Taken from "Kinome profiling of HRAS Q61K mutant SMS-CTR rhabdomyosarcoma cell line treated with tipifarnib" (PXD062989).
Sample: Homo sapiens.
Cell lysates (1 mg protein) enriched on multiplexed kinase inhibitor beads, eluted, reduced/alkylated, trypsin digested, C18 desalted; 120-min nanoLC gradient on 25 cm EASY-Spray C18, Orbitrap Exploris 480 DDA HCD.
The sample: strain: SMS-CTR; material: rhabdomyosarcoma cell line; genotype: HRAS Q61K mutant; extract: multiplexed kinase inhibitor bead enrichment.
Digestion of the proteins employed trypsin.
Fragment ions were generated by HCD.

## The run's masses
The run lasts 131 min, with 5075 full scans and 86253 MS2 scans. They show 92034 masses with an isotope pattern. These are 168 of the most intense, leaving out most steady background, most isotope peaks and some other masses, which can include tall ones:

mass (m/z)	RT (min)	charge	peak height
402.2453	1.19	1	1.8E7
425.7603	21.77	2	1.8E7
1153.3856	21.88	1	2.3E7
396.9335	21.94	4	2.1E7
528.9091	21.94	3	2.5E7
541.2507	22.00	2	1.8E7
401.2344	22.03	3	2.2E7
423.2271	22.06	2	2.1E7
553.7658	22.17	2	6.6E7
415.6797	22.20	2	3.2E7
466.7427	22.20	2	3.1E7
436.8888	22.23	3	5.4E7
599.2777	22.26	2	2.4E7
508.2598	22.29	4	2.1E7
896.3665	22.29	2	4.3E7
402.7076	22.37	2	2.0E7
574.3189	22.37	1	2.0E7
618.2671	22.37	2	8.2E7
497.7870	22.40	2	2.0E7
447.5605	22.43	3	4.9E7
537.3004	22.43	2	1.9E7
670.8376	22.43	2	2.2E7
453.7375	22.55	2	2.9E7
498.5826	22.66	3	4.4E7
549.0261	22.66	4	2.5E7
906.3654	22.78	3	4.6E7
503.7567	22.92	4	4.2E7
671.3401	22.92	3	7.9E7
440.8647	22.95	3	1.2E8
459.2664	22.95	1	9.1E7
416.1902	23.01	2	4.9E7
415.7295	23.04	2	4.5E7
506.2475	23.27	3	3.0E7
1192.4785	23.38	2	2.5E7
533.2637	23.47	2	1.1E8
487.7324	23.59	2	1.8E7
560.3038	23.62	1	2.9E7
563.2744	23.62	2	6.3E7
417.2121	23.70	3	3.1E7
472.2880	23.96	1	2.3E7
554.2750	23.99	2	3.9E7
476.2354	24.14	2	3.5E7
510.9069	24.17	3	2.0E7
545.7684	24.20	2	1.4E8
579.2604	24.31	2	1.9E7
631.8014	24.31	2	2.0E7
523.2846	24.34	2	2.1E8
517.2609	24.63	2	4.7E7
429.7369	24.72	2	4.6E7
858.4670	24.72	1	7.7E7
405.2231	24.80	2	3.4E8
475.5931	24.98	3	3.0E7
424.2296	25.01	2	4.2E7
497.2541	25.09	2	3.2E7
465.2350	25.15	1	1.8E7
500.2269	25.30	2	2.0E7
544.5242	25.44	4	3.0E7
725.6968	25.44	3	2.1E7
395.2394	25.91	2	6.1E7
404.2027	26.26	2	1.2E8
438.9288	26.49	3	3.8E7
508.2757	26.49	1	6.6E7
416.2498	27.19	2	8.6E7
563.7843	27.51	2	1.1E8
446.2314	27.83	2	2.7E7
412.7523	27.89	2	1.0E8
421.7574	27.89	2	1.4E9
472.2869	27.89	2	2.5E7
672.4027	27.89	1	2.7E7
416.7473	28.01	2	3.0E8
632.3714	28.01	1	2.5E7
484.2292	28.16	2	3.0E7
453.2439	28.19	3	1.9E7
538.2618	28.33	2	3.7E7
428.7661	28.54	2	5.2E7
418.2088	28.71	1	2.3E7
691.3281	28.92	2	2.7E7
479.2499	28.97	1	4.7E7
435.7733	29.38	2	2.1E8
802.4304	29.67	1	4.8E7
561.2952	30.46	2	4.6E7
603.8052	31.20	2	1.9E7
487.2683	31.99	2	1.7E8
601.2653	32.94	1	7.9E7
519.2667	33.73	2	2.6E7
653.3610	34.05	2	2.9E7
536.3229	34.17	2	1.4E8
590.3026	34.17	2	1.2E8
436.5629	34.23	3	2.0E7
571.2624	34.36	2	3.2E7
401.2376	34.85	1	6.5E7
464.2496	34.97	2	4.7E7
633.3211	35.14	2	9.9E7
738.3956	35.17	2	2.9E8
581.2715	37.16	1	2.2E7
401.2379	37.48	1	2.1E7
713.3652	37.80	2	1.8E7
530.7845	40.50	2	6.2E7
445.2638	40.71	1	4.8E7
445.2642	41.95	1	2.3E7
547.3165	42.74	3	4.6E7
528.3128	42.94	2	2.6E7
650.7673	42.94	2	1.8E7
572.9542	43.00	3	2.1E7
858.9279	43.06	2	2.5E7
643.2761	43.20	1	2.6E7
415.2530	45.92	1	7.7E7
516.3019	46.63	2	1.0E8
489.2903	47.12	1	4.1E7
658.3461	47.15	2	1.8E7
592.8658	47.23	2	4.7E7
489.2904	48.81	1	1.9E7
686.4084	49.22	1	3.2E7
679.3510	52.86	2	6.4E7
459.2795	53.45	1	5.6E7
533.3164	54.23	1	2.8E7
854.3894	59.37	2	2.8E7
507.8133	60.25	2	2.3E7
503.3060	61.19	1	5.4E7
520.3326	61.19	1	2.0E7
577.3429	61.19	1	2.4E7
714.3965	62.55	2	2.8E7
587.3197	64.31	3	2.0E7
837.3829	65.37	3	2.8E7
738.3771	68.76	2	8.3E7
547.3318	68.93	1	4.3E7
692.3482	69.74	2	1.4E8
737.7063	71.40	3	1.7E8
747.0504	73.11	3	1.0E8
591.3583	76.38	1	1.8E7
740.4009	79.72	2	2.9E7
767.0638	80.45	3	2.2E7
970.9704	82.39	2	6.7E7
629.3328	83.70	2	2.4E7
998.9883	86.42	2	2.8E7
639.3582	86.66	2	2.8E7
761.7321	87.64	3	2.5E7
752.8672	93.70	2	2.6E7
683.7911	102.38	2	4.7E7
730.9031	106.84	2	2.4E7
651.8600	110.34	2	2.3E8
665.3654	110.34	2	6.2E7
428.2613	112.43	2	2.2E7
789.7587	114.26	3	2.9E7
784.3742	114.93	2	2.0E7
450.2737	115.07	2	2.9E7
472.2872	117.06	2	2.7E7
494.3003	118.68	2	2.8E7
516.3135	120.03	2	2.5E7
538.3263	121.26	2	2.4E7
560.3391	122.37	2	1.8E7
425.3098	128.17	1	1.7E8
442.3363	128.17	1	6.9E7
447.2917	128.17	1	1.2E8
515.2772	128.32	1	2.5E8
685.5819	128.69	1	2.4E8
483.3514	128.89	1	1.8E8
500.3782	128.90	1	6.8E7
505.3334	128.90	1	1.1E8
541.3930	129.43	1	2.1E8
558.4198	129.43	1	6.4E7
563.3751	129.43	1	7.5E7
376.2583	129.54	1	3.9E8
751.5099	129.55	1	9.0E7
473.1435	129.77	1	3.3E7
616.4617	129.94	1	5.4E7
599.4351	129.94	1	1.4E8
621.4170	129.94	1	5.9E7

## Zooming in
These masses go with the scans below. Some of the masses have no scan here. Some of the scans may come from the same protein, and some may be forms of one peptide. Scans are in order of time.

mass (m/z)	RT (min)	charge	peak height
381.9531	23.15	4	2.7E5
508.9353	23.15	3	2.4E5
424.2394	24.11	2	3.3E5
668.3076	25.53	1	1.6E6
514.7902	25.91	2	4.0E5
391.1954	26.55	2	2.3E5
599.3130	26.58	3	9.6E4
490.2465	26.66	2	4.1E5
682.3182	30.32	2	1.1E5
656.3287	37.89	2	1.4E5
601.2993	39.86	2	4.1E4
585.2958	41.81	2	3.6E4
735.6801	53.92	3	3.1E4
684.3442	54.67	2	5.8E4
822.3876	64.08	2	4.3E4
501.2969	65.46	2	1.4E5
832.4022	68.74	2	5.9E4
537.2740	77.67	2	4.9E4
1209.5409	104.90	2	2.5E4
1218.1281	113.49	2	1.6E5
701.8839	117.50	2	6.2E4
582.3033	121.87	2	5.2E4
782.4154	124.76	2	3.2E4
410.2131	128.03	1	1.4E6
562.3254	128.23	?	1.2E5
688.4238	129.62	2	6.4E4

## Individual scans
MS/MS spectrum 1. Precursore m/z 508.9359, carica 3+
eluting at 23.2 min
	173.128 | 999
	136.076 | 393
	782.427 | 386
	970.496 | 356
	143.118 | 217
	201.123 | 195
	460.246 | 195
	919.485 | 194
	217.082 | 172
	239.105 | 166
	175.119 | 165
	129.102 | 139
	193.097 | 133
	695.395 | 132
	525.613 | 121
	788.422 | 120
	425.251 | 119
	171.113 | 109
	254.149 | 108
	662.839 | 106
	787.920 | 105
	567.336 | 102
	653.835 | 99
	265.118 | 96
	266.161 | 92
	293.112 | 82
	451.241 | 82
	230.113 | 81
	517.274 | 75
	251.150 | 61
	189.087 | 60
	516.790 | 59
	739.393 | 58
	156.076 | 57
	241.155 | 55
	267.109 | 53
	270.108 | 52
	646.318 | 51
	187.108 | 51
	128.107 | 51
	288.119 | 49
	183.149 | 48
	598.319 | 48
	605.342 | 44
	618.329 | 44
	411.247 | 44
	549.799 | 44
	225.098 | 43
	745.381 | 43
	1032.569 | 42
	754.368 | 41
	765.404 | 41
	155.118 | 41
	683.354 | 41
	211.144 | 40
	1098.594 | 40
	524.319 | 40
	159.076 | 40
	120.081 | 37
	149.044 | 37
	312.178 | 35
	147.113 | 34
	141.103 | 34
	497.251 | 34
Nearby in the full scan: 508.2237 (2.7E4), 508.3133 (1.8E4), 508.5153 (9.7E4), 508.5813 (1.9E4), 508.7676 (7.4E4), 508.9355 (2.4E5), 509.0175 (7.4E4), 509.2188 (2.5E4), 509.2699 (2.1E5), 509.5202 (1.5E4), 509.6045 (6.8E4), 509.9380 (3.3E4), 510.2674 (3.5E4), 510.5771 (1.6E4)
Ions assigned:
mz,ion
175.119,y1 +R
312.178,y2 +H
411.247,y3 +V
567.336,y5 +GV
695.395,y6 +Q
782.427,y7 +S
919.485,y8 +H
460.246,y8 2+
1032.569,y9 +L
516.790,y9 2+
598.319,y10 2+ +Y
662.839,y11 2+ +E
201.123,b2 +TV
765.404,y7-NH3
451.241,y8-H2O 2+
653.835,y11-H2O 2+
173.128,a2
225.098,HS internal
251.150,LH internal
265.118,EY-CO internal
293.112,EY internal
136.076,imm(Y)
Call: TVEYLHSQGVVHR - very strong, 99%
Source protein: Ribosomal protein S6 kinase alpha-1 (RPS6KA1, Q15418)

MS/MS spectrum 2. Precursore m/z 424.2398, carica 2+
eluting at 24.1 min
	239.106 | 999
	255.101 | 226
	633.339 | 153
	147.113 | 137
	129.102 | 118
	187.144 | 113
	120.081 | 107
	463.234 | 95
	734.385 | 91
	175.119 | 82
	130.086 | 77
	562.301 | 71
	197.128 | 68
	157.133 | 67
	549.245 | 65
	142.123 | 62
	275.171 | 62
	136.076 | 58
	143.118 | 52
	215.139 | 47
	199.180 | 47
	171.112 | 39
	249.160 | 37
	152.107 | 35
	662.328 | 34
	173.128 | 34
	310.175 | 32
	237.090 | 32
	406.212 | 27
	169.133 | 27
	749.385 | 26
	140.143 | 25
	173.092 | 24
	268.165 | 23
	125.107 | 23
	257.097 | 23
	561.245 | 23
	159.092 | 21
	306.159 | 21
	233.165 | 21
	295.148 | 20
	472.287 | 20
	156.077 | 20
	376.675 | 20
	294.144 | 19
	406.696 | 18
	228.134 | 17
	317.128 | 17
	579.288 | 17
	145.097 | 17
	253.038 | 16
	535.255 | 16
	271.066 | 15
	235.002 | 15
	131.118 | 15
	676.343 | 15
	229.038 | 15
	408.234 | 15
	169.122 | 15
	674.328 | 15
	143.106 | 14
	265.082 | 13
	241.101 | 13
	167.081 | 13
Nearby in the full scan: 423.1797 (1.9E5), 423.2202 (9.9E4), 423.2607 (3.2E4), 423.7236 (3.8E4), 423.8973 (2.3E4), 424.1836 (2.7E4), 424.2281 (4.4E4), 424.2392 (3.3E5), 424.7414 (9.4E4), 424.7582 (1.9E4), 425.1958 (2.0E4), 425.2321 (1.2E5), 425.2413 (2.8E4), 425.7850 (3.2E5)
Ions assigned:
mz,ion
147.113,y1 +K
275.171,y3 +GA
406.212,y4 +M
463.234,y5 +G
562.301,y6 +V
633.339,y7 +A
734.385,y8 +T
215.139,b2 +LT
129.102,y1-H2O
130.086,y1-NH3
197.128,b2-H2O
268.165,b3-H2O
187.144,a2
228.134,AVG internal
317.128,GMGA internal
Call: LTAVGMGAK - very strong, 99%
Source protein: Ephrin type-A receptor 2 (EPHA2, P29317)

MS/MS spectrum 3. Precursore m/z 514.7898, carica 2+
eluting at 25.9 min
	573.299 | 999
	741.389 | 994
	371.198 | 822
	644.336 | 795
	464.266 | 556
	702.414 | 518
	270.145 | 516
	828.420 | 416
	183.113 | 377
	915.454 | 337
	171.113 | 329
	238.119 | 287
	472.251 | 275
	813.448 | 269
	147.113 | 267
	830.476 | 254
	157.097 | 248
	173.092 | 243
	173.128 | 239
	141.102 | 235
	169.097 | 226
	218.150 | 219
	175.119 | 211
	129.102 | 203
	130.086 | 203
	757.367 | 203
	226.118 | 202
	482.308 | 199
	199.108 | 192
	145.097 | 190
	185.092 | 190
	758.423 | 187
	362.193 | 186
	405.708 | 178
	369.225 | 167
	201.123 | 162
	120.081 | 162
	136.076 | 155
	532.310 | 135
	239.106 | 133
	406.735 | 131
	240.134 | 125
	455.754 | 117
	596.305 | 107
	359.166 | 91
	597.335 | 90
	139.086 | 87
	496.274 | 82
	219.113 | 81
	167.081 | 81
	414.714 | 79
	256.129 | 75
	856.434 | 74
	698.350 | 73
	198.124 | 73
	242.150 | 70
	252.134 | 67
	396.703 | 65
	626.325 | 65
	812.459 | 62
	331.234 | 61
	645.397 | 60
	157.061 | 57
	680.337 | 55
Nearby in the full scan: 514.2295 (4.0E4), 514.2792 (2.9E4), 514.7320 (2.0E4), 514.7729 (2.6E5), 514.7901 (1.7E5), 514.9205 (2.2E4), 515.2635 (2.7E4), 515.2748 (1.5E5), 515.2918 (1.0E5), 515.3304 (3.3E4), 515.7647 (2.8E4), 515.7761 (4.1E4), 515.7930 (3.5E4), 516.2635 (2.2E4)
Ions assigned:
mz,ion
147.113,y1 +K
218.150,y2 +A
331.234,y3 +L
532.310,y5 +SN
645.397,y6 +L
702.414,y7 +G
830.476,y8 +Q
464.266,y9 2+ +P
199.108,b2 +TP
698.350,b7
129.102,y1-H2O
130.086,y1-NH3
201.123,y2-NH3
812.459,y8-H2O
813.448,y8-NH3
406.735,y8-H2O 2+
455.754,y9-NH3 2+
680.337,b7-H2O
171.113,a2
Call: TPQGLSNLAK - very strong, 99%
Source protein: EKC/KEOPS complex subunit TP53RK (TP53RK, Q96S44)

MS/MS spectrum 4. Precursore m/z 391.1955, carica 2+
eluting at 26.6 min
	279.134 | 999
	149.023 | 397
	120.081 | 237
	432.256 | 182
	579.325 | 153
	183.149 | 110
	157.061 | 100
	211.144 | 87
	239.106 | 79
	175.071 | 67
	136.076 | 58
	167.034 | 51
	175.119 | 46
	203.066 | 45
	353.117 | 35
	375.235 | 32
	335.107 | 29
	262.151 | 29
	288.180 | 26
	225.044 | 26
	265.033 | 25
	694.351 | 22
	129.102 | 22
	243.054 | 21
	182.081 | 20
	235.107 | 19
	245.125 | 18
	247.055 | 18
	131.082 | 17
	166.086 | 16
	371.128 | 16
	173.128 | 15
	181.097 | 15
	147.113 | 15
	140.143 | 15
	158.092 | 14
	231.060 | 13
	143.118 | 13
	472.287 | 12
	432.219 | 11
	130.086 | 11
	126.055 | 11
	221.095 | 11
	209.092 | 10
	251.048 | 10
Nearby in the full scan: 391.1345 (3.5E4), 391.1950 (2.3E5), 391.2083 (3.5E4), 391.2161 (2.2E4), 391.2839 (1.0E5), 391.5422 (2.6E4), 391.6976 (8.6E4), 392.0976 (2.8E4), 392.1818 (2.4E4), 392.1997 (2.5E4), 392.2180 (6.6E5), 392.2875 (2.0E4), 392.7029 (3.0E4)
Ions assigned:
mz,ion
175.119,y1 +R
262.151,y2 +S
375.235,y3 +L
432.256,y4 +G
579.325,y5 +F
694.351,y6 +D
203.066,b2 +SD
158.092,y1-NH3
245.125,y2-NH3
175.071,a2
120.081,imm(F)
Call: SDFGLSR - very strong, 99%
Source protein: Ephrin type-A receptor 2 (EPHA2, P29317) (or a close relative)

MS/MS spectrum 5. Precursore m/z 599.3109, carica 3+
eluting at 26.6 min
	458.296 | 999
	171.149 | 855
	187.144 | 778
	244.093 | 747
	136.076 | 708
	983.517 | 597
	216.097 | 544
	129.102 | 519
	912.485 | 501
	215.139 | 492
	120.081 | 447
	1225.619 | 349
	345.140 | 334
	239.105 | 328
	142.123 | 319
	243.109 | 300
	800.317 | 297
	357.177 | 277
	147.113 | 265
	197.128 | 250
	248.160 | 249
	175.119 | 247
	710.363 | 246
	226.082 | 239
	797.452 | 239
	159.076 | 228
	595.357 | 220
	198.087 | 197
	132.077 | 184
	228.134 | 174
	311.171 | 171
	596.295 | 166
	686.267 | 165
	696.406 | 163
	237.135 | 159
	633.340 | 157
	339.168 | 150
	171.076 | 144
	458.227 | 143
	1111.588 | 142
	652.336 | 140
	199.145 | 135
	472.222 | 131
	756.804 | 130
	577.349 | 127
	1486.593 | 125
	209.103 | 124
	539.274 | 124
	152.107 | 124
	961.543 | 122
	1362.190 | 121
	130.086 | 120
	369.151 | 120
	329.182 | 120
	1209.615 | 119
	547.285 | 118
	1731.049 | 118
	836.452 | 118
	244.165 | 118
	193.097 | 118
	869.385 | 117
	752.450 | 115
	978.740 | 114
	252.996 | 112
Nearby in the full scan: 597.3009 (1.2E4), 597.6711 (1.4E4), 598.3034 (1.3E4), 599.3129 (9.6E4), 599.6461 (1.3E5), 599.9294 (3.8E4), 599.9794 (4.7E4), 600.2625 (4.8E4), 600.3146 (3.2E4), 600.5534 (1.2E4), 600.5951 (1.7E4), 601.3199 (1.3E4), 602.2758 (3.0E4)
Ions assigned:
mz,ion
147.113,y1 +K
248.160,y2 +T
458.296,y4 +PL
595.357,y5 +H
696.406,y6 +T
797.452,y7 +T
912.485,y8 +D
983.517,y9 +A
1225.619,y11 +NQ
215.139,b2 +LT
329.182,b3 +N
458.227,b4 +E
129.102,y1-H2O
130.086,y1-NH3
577.349,y5-H2O
547.285,y10-H2O 2+
197.128,b2-H2O
311.171,b3-H2O
187.144,a2
339.168,NEI-H2O internal
345.140,TNE internal
357.177,NEI internal
Call: LTNEINQADTTHPLTK - very strong, 99%
Source protein: Exportin-7 (XPO7, Q9UIA9)

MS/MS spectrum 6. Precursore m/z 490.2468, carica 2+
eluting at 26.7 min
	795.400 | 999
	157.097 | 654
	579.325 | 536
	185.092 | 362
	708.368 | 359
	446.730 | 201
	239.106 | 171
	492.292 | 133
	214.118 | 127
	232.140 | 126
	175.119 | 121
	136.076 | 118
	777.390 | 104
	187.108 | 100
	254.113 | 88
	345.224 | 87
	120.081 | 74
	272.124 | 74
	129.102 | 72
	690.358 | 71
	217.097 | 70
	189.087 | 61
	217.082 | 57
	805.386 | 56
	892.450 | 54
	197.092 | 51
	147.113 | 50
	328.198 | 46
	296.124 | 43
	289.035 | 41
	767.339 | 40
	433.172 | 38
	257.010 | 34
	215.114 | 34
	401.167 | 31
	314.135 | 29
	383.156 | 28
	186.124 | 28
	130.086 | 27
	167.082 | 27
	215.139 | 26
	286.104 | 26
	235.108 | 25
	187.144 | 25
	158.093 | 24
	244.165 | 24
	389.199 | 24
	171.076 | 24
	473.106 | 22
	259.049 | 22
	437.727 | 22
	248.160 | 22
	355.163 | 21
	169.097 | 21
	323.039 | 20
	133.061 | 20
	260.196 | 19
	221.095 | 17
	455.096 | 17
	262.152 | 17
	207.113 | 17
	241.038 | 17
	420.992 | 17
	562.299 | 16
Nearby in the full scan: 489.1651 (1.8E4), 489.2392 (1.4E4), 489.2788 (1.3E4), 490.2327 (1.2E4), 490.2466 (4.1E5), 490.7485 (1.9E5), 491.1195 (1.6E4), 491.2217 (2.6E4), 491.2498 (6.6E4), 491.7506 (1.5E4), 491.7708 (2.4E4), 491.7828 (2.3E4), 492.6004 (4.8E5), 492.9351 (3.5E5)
Ions assigned:
mz,ion
175.119,y1 +R
232.140,y2 +G
345.224,y3 +I
492.292,y4 +F
579.325,y5 +S
708.368,y6 +E
795.400,y7 +S
892.450,y8 +P
446.730,y8 2+
185.092,b2 +SP
272.124,b3 +S
401.167,b4 +E
158.093,y1-NH3
215.114,y2-NH3
328.198,y3-NH3
562.299,y5-NH3
690.358,y6-H2O
777.390,y7-H2O
389.199,y7-H2O 2+
437.727,y8-H2O 2+
167.082,b2-H2O
254.113,b3-H2O
383.156,b4-H2O
157.097,a2
189.087,SE-CO internal
207.113,SF-CO internal
217.082,SE internal
217.097,SF-H2O internal
235.108,SF internal
296.124,PSE-H2O internal
314.135,PSE internal
120.081,imm(F)
Call: SPSESFIGR - very strong, 99%
Source protein: Serine/threonine-protein kinase D1 (PRKD1, Q15139)

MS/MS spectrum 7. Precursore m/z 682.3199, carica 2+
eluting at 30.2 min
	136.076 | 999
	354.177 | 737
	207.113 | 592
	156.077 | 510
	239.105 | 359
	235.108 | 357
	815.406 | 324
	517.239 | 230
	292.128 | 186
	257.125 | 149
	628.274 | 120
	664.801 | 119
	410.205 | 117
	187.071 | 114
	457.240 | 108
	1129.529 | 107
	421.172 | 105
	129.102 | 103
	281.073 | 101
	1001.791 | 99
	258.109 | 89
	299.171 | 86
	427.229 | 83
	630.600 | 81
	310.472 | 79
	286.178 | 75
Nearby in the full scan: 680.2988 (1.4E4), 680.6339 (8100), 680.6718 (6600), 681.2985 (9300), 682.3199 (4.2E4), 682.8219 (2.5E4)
Ions assigned:
mz,ion
156.077,y1 +H
257.125,y2 +T
354.177,y3 +P
517.239,y4 +Y
815.406,y7 +GLQ
1129.529,y10 +GEQ
235.108,b2 +YA
292.128,b3 +G
421.172,b4 +E
628.274,y5-NH3
207.113,a2
187.071,GE internal
258.109,EQ internal
299.171,QGL internal
427.229,QGLQ internal
136.076,imm(Y)
Call: YAGEQGLQYPTH - very strong, 99%
Source protein: Serine/threonine-protein kinase D1 (PRKD1, Q15139)

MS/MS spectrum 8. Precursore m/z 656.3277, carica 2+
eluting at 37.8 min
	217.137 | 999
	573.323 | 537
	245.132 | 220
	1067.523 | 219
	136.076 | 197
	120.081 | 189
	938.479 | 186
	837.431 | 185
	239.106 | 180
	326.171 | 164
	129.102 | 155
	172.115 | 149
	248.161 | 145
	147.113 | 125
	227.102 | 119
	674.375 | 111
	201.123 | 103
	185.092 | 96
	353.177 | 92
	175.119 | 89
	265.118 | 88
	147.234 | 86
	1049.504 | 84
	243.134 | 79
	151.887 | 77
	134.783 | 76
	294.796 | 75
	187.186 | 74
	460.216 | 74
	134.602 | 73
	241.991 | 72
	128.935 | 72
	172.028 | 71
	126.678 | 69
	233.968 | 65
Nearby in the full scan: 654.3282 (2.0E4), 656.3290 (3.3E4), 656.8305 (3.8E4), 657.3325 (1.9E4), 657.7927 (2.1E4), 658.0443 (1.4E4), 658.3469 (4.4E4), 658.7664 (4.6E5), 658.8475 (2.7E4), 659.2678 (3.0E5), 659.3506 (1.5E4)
Ions assigned:
mz,ion
147.113,y1 +K
248.161,y2 +T
573.323,y5 +PEV
674.375,y6 +T
837.431,y7 +Y
938.479,y8 +T
1067.523,y9 +E
245.132,b2 +ML
129.102,y1-H2O
1049.504,y9-H2O
217.137,a2
201.123,VT internal
227.102,PE internal
243.134,LE internal
265.118,TY internal
326.171,PEV internal
136.076,imm(Y)
Call: MLETYTPEVTK - very strong, 99%
Source protein: Exportin-7 (XPO7, Q9UIA9)

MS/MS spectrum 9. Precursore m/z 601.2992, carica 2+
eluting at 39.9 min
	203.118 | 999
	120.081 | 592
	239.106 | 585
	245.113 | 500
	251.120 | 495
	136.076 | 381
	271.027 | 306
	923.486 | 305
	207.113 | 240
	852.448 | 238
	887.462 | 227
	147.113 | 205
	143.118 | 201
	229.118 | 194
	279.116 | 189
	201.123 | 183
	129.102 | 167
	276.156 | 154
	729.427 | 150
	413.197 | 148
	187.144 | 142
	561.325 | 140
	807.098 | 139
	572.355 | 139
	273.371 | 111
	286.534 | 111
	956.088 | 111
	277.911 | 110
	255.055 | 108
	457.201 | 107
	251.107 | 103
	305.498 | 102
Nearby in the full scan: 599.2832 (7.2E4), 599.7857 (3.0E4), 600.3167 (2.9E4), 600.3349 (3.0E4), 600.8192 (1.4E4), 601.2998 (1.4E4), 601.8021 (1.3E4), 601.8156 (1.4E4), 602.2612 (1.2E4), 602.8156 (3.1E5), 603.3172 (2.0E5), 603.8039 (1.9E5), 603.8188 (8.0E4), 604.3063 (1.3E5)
Ions assigned:
mz,ion
147.113,y1 +K
276.156,y2 +E
561.325,y5 +TAI
852.448,y8 +AGY
923.486,y9 +A
279.116,b2 +FM
129.102,y1-H2O
251.120,a2
120.081,imm(F)
136.076,imm(Y)
Call: FMAAGYTAIEK - very strong, 99%
Source protein: Ephrin type-A receptor 2 (EPHA2, P29317)

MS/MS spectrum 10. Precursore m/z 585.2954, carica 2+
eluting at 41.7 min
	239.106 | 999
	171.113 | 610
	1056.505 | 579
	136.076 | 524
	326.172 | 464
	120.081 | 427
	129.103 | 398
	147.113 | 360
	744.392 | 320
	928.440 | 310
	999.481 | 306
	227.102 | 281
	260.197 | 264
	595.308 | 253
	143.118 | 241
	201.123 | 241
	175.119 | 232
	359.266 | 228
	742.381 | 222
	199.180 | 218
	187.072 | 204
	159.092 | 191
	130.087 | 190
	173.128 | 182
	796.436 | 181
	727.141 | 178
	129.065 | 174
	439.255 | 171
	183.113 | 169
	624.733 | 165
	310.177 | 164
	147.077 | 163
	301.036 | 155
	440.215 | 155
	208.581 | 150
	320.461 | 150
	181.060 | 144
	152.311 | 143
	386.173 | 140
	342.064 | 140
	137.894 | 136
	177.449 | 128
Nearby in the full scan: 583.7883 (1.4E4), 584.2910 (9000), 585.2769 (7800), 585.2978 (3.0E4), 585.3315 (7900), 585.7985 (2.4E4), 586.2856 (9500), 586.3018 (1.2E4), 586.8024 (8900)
Ions assigned:
mz,ion
147.113,y1 +K
310.177,y2 +Y
595.308,y5 +GEV
742.381,y6 +F
928.440,y8 +GE
999.481,y9 +A
1056.505,y10 +G
171.113,b2 +IG
129.103,y1-H2O
130.087,y1-NH3
143.118,a2
120.081,imm(F)
136.076,imm(Y)
Call: IGAGEFGEVYK - very strong, 99%
Source protein: Ephrin type-A receptor 2 (EPHA2, P29317) (or a close relative)

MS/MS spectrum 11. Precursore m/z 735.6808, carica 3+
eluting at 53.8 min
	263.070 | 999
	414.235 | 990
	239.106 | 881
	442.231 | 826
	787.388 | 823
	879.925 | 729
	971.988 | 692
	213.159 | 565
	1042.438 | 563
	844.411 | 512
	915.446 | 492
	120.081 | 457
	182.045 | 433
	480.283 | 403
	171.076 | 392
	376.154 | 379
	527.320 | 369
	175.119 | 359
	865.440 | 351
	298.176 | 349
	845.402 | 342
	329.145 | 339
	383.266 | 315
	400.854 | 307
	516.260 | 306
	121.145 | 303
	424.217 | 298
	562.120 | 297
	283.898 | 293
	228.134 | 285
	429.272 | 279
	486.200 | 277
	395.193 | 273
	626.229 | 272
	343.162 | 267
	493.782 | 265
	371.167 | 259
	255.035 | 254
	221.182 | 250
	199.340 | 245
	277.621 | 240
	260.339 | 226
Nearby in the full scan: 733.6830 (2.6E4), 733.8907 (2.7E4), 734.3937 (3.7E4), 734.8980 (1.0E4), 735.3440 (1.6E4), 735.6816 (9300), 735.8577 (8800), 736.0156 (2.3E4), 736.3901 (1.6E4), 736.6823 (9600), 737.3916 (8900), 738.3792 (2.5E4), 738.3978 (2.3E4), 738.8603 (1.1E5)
Ions assigned:
mz,ion
175.119,y1 +R
865.440,y7
787.388,y13 2+
844.411,y14 2+ +N
879.925,y15 2+ +A
915.446,y16 2+ +A
971.988,y17 2+ +L
263.070,b2 +DM[Oxidation]
376.154,b3 +L
424.217,y7-H2O 2+
120.081,imm(F)
Call: DM[Oxidation]LAANPQDRPDAFELETR - strong, 90%
Source protein: Serine/threonine-protein kinase 35 (STK35, Q8TDR2)

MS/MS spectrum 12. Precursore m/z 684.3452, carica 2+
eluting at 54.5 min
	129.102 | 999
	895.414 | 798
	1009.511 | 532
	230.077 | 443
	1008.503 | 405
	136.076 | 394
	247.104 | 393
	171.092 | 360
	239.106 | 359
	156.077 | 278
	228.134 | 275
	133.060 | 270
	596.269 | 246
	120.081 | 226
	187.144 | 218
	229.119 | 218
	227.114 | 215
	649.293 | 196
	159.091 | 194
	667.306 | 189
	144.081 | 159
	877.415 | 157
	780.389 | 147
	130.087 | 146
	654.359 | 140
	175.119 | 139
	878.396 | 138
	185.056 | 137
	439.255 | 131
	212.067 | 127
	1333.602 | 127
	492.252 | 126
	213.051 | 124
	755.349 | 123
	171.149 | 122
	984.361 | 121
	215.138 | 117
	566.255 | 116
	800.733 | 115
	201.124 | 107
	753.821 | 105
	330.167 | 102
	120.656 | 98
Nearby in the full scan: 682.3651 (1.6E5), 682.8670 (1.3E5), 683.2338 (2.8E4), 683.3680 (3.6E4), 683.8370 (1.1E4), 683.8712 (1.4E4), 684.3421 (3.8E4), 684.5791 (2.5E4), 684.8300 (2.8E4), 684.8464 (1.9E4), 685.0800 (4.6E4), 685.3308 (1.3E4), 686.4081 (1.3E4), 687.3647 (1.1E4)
Ions assigned:
mz,ion
133.060,y1 +N
247.104,y2 +N
330.167,b3 +EIS
596.269,b5 +HE
667.306,b6 +A
780.389,b7 +I
895.414,b8 +D
1008.503,b9 +L
230.077,y2-NH3
649.293,b6-H2O
877.415,b8-H2O
215.138,a2
Call: EISHEAIDLINN - very strong, 99%
Source protein: Serine/threonine-protein kinase D1 (PRKD1, Q15139)

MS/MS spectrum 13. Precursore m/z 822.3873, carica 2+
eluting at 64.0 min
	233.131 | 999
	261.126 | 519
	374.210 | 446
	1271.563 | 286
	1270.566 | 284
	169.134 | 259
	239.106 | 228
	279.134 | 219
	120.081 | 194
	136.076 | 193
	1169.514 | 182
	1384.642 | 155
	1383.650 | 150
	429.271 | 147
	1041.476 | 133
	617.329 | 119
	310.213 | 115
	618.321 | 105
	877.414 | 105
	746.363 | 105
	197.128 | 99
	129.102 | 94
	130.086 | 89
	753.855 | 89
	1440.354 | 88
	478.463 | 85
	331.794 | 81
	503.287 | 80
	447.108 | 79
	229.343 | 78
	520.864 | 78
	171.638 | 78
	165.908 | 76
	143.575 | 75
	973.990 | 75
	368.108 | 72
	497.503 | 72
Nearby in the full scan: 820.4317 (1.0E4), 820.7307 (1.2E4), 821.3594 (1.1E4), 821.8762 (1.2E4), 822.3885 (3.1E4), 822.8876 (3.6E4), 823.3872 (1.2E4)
Ions assigned:
mz,ion
503.287,y5
617.329,y6 +N
746.363,y7 +E
877.414,y8 +M
1169.514,y10 +EY
1270.566,y11 +T
1383.650,y12 +I
261.126,b2 +M[Oxidation]I
374.210,b3 +I
129.102,y1-H2O
130.086,y1-NH3
197.128,b2-CH4SO
310.213,b3-CH4SO
233.131,a2
136.076,imm(Y)
1271.563,y11 isotope
1384.642,y12 isotope
Call: M[Oxidation]IITEYMENGALDK - very strong, 99%
Source protein: Ephrin type-A receptor 2 (EPHA2, P29317)

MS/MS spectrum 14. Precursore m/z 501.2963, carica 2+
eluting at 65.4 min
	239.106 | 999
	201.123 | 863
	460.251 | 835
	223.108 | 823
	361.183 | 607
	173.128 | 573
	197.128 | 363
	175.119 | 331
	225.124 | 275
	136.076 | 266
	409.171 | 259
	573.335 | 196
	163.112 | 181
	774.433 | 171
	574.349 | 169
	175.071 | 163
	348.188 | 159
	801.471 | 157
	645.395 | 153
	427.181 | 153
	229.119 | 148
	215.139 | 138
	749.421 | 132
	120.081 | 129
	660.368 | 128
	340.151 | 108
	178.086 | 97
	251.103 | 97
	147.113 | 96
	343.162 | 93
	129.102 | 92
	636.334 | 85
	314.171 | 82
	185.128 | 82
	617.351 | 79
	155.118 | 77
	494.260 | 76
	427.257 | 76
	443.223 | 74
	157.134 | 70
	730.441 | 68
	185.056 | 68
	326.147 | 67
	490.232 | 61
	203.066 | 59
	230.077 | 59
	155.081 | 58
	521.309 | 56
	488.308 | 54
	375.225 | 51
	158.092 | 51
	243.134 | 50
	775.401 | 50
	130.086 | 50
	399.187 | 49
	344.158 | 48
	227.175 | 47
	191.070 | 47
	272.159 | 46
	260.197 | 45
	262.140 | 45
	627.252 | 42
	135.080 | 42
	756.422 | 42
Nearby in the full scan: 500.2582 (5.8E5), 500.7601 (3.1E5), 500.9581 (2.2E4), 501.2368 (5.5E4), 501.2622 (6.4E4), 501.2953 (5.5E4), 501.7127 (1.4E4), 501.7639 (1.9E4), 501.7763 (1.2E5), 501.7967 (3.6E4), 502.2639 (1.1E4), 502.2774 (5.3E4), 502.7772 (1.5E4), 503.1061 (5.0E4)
Ions assigned:
mz,ion
147.113,y1 +K
262.140,y2 +D
375.225,y3 +L
488.308,y4 +L
617.351,y5 +E
730.441,y6 +I
801.471,y7 +A
201.123,b2 +SL
272.159,b3 +A
129.102,y1-H2O
130.086,y1-NH3
173.128,a2
Call: SLAIELLDK - very strong, 99%
Source protein: Mitogen-activated protein kinase kinase kinase kinase 3 (MAP4K3, Q8IVH8)

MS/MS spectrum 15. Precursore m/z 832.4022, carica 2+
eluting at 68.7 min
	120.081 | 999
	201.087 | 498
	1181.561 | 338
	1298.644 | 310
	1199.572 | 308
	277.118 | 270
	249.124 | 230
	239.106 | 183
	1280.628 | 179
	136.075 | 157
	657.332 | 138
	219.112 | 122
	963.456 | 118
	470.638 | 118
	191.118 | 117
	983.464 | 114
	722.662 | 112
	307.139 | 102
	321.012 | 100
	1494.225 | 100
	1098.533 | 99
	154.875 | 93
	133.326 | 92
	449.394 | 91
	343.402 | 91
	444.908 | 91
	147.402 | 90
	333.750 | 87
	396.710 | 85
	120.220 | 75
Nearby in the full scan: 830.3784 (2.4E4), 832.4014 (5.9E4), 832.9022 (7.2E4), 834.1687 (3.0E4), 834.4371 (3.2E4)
Ions assigned:
mz,ion
219.112,b2 +AF
657.332,b6
1098.533,b10
1199.572,b11 +T
1298.644,b12 +V
201.087,y2-H2O
1181.561,b11-H2O
1280.628,b12-H2O
191.118,a2
249.124,FE-CO internal
277.118,FE internal
120.081,imm(F)
Call: AFLSTHPNTETVFEA - strong, 90%
Source protein: EKC/KEOPS complex subunit TP53RK (TP53RK, Q96S44)

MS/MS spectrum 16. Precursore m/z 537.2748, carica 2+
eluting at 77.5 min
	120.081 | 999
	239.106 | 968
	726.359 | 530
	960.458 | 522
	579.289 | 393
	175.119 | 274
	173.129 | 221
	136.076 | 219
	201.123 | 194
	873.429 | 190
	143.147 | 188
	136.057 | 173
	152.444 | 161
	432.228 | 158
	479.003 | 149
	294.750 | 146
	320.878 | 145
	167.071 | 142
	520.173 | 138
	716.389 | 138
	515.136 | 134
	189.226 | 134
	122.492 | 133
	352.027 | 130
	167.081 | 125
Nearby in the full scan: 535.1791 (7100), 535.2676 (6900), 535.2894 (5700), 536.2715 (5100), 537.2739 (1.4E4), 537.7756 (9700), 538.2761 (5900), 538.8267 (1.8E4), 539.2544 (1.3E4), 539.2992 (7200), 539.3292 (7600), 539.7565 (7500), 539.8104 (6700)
Ions assigned:
mz,ion
175.119,y1 +R
579.289,y4 +EQF
726.359,y5 +F
873.429,y6 +F
960.458,y7 +S
201.123,b2 +LS
173.129,a2
120.081,imm(F)
Call: LSFFEQFR - very strong, 99%
Source protein: Exportin-7 (XPO7, Q9UIA9)

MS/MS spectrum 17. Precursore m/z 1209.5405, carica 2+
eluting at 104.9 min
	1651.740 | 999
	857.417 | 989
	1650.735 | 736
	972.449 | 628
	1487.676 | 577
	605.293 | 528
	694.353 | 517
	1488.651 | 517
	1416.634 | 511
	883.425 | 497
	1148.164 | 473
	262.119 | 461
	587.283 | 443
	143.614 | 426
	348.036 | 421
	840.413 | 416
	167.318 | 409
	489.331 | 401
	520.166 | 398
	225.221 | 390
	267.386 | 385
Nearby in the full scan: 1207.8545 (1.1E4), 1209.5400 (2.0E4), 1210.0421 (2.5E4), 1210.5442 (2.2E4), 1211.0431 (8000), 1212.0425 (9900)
Ions assigned:
mz,ion
694.353,y6
857.417,y7 +Y
972.449,y8 +D
1416.634,y12
1487.676,y13 +A
1650.735,y14 +Y
605.293,b5
587.283,b5-H2O
262.119,FN internal
1651.740,y14 isotope
Call: ETFNLYYAESDLDYGTNFQK - strong, 90%
Source protein: Ephrin type-A receptor 2 (EPHA2, P29317)

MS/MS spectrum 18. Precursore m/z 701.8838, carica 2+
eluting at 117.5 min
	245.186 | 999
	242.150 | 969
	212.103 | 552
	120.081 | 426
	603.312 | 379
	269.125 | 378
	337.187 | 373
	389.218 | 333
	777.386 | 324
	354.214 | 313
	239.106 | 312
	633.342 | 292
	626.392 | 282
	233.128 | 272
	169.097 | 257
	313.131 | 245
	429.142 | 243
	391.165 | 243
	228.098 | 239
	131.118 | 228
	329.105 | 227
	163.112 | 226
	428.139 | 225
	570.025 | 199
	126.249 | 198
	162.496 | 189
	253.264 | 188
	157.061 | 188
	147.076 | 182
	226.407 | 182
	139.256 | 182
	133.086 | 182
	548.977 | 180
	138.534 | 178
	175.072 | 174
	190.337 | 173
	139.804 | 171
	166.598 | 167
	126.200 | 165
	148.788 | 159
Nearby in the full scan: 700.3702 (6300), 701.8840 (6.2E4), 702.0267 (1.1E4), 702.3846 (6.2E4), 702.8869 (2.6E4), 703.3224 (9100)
Ions assigned:
mz,ion
245.186,y2 +LL
626.392,y6
242.150,b2 +LQ
389.218,b3 +F
603.312,b5 +DV
777.386,b7 +SS
269.125,PNG internal
120.081,imm(F)
Call: LQFDVSSPNGILL - moderate, 70%
Source protein: Exportin-7 (XPO7, Q9UIA9), if the peptide is right

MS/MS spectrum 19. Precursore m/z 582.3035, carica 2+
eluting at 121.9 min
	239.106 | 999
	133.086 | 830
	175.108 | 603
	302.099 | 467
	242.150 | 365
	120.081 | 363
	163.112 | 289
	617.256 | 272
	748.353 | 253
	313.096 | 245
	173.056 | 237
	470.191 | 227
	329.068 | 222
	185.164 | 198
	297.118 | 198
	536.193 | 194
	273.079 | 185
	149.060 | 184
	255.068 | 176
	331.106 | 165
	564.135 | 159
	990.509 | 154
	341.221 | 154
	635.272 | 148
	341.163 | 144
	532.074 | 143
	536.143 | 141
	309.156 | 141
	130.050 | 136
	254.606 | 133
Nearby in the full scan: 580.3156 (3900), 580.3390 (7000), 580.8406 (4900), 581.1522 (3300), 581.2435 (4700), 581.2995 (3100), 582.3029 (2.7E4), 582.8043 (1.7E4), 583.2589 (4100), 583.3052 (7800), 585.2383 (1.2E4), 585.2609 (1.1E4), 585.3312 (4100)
Ions assigned:
mz,ion
175.108,y2 +VG
173.056,b2 +DG
302.099,b3 +E
536.193,b5 +FS
635.272,b6 +V
748.353,b7 +L
617.256,b6-H2O
341.221,VLQ internal
120.081,imm(F)
Call: DGEFSVLQLVG - very strong, 99%
Source protein: Ephrin type-A receptor 2 (EPHA2, P29317)

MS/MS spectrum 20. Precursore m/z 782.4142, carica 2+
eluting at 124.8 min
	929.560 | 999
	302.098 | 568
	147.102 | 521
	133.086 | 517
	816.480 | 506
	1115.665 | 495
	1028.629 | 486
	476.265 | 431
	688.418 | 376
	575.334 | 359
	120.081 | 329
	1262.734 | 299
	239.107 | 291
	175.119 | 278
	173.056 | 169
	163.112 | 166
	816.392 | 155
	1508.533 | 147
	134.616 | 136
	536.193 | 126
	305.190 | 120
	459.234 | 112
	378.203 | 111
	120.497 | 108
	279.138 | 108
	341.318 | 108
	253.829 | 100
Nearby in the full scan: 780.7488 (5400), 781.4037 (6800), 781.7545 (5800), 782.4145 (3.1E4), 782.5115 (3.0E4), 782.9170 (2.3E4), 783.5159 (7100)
Relative to scan 19, this peptide measures about 400.22 Da heavier. Shared peaks include that scan's b2 and b3. Moved by the same mass: that scan's y2 to 575.334 (y5 here).
Ions assigned:
mz,ion
175.119,y1 +R
476.265,y4 +GML
575.334,y5 +V
688.418,y6 +L
816.480,y7 +Q
929.560,y8 +L
1028.629,y9 +V
1115.665,y10 +S
1262.734,y11 +F
173.056,b2 +DG
302.098,b3 +E
459.234,y4-NH3
120.081,imm(F)
Call: DGEFSVLQLVGMLR - very strong, 99%
Source protein: Ephrin type-A receptor 2 (EPHA2, P29317)

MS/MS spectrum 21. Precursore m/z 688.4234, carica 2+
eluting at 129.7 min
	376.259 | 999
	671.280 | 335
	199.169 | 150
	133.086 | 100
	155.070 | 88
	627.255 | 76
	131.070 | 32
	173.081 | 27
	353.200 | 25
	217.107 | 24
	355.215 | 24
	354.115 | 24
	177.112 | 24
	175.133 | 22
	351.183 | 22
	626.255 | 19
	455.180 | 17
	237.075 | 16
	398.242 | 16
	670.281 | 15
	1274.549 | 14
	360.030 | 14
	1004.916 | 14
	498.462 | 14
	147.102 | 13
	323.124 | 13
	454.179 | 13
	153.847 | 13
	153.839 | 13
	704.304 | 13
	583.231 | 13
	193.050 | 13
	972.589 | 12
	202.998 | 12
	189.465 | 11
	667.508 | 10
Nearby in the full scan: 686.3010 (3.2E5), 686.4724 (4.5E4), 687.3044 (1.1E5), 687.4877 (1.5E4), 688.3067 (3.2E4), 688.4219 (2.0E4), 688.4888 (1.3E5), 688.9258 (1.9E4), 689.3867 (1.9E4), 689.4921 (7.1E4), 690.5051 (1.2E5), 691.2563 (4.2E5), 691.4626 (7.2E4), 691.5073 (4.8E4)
Ions assigned: nothing assigned
Call: no peptide assigned

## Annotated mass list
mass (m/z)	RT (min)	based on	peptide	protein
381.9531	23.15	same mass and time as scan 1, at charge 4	TVEYLHSQGVVHR	RPS6KA1
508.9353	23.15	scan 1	TVEYLHSQGVVHR	RPS6KA1
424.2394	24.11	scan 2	LTAVGMGAK	EPHA2
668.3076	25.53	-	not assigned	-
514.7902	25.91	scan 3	TPQGLSNLAK	TP53RK
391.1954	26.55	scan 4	SDFGLSR	EPHA2 (or a close relative)
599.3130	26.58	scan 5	LTNEINQADTTHPLTK	XPO7
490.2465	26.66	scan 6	SPSESFIGR	PRKD1
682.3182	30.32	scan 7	YAGEQGLQYPTH	PRKD1
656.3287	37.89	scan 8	MLETYTPEVTK	XPO7
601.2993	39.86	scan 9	FMAAGYTAIEK	EPHA2
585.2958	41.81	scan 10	IGAGEFGEVYK	EPHA2 (or a close relative)
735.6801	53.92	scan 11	DM[Oxidation]LAANPQDRPDAFELETR	STK35
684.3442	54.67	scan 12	EISHEAIDLINN	PRKD1
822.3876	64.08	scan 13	M[Oxidation]IITEYMENGALDK	EPHA2
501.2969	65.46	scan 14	SLAIELLDK	MAP4K3
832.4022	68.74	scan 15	AFLSTHPNTETVFEA	TP53RK
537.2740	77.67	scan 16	LSFFEQFR	XPO7
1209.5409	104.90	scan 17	ETFNLYYAESDLDYGTNFQK	EPHA2
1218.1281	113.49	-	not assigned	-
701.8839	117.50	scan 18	LQFDVSSPNGILL (uncertain)	XPO7, if the peptide is right
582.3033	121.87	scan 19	DGEFSVLQLVG	EPHA2
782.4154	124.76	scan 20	DGEFSVLQLVGMLR	EPHA2
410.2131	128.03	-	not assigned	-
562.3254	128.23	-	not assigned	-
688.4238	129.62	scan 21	not assigned	-

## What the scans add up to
- Scans 2, 4, 9, 10, 13, 17, 19 and 20: 8 peptides of Ephrin type-A receptor 2 (EPHA2, P29317). These scans cover residues 117-136, 335-343, 619-629, 689-702, 708-721, 756-762 and 925-935 of its 976 residues. 2 of the peptides could also come from a close relative.
- Scans 3 and 15: 2 peptides of EKC/KEOPS complex subunit TP53RK (TP53RK, Q96S44). These scans cover residues 135-144 and 206-220 of its 253 residues.
- Scans 5, 8 and 16: 3 peptides of Exportin-7 (XPO7, Q9UIA9). These scans cover residues 158-173, 401-411 and 551-558 of its 1087 residues. Scan 18 may belong here too.
- Scans 6, 7 and 12: 3 peptides of Serine/threonine-protein kinase D1 (PRKD1, Q15139). These scans cover residues 235-243, 807-818 and 872-883 of its 912 residues.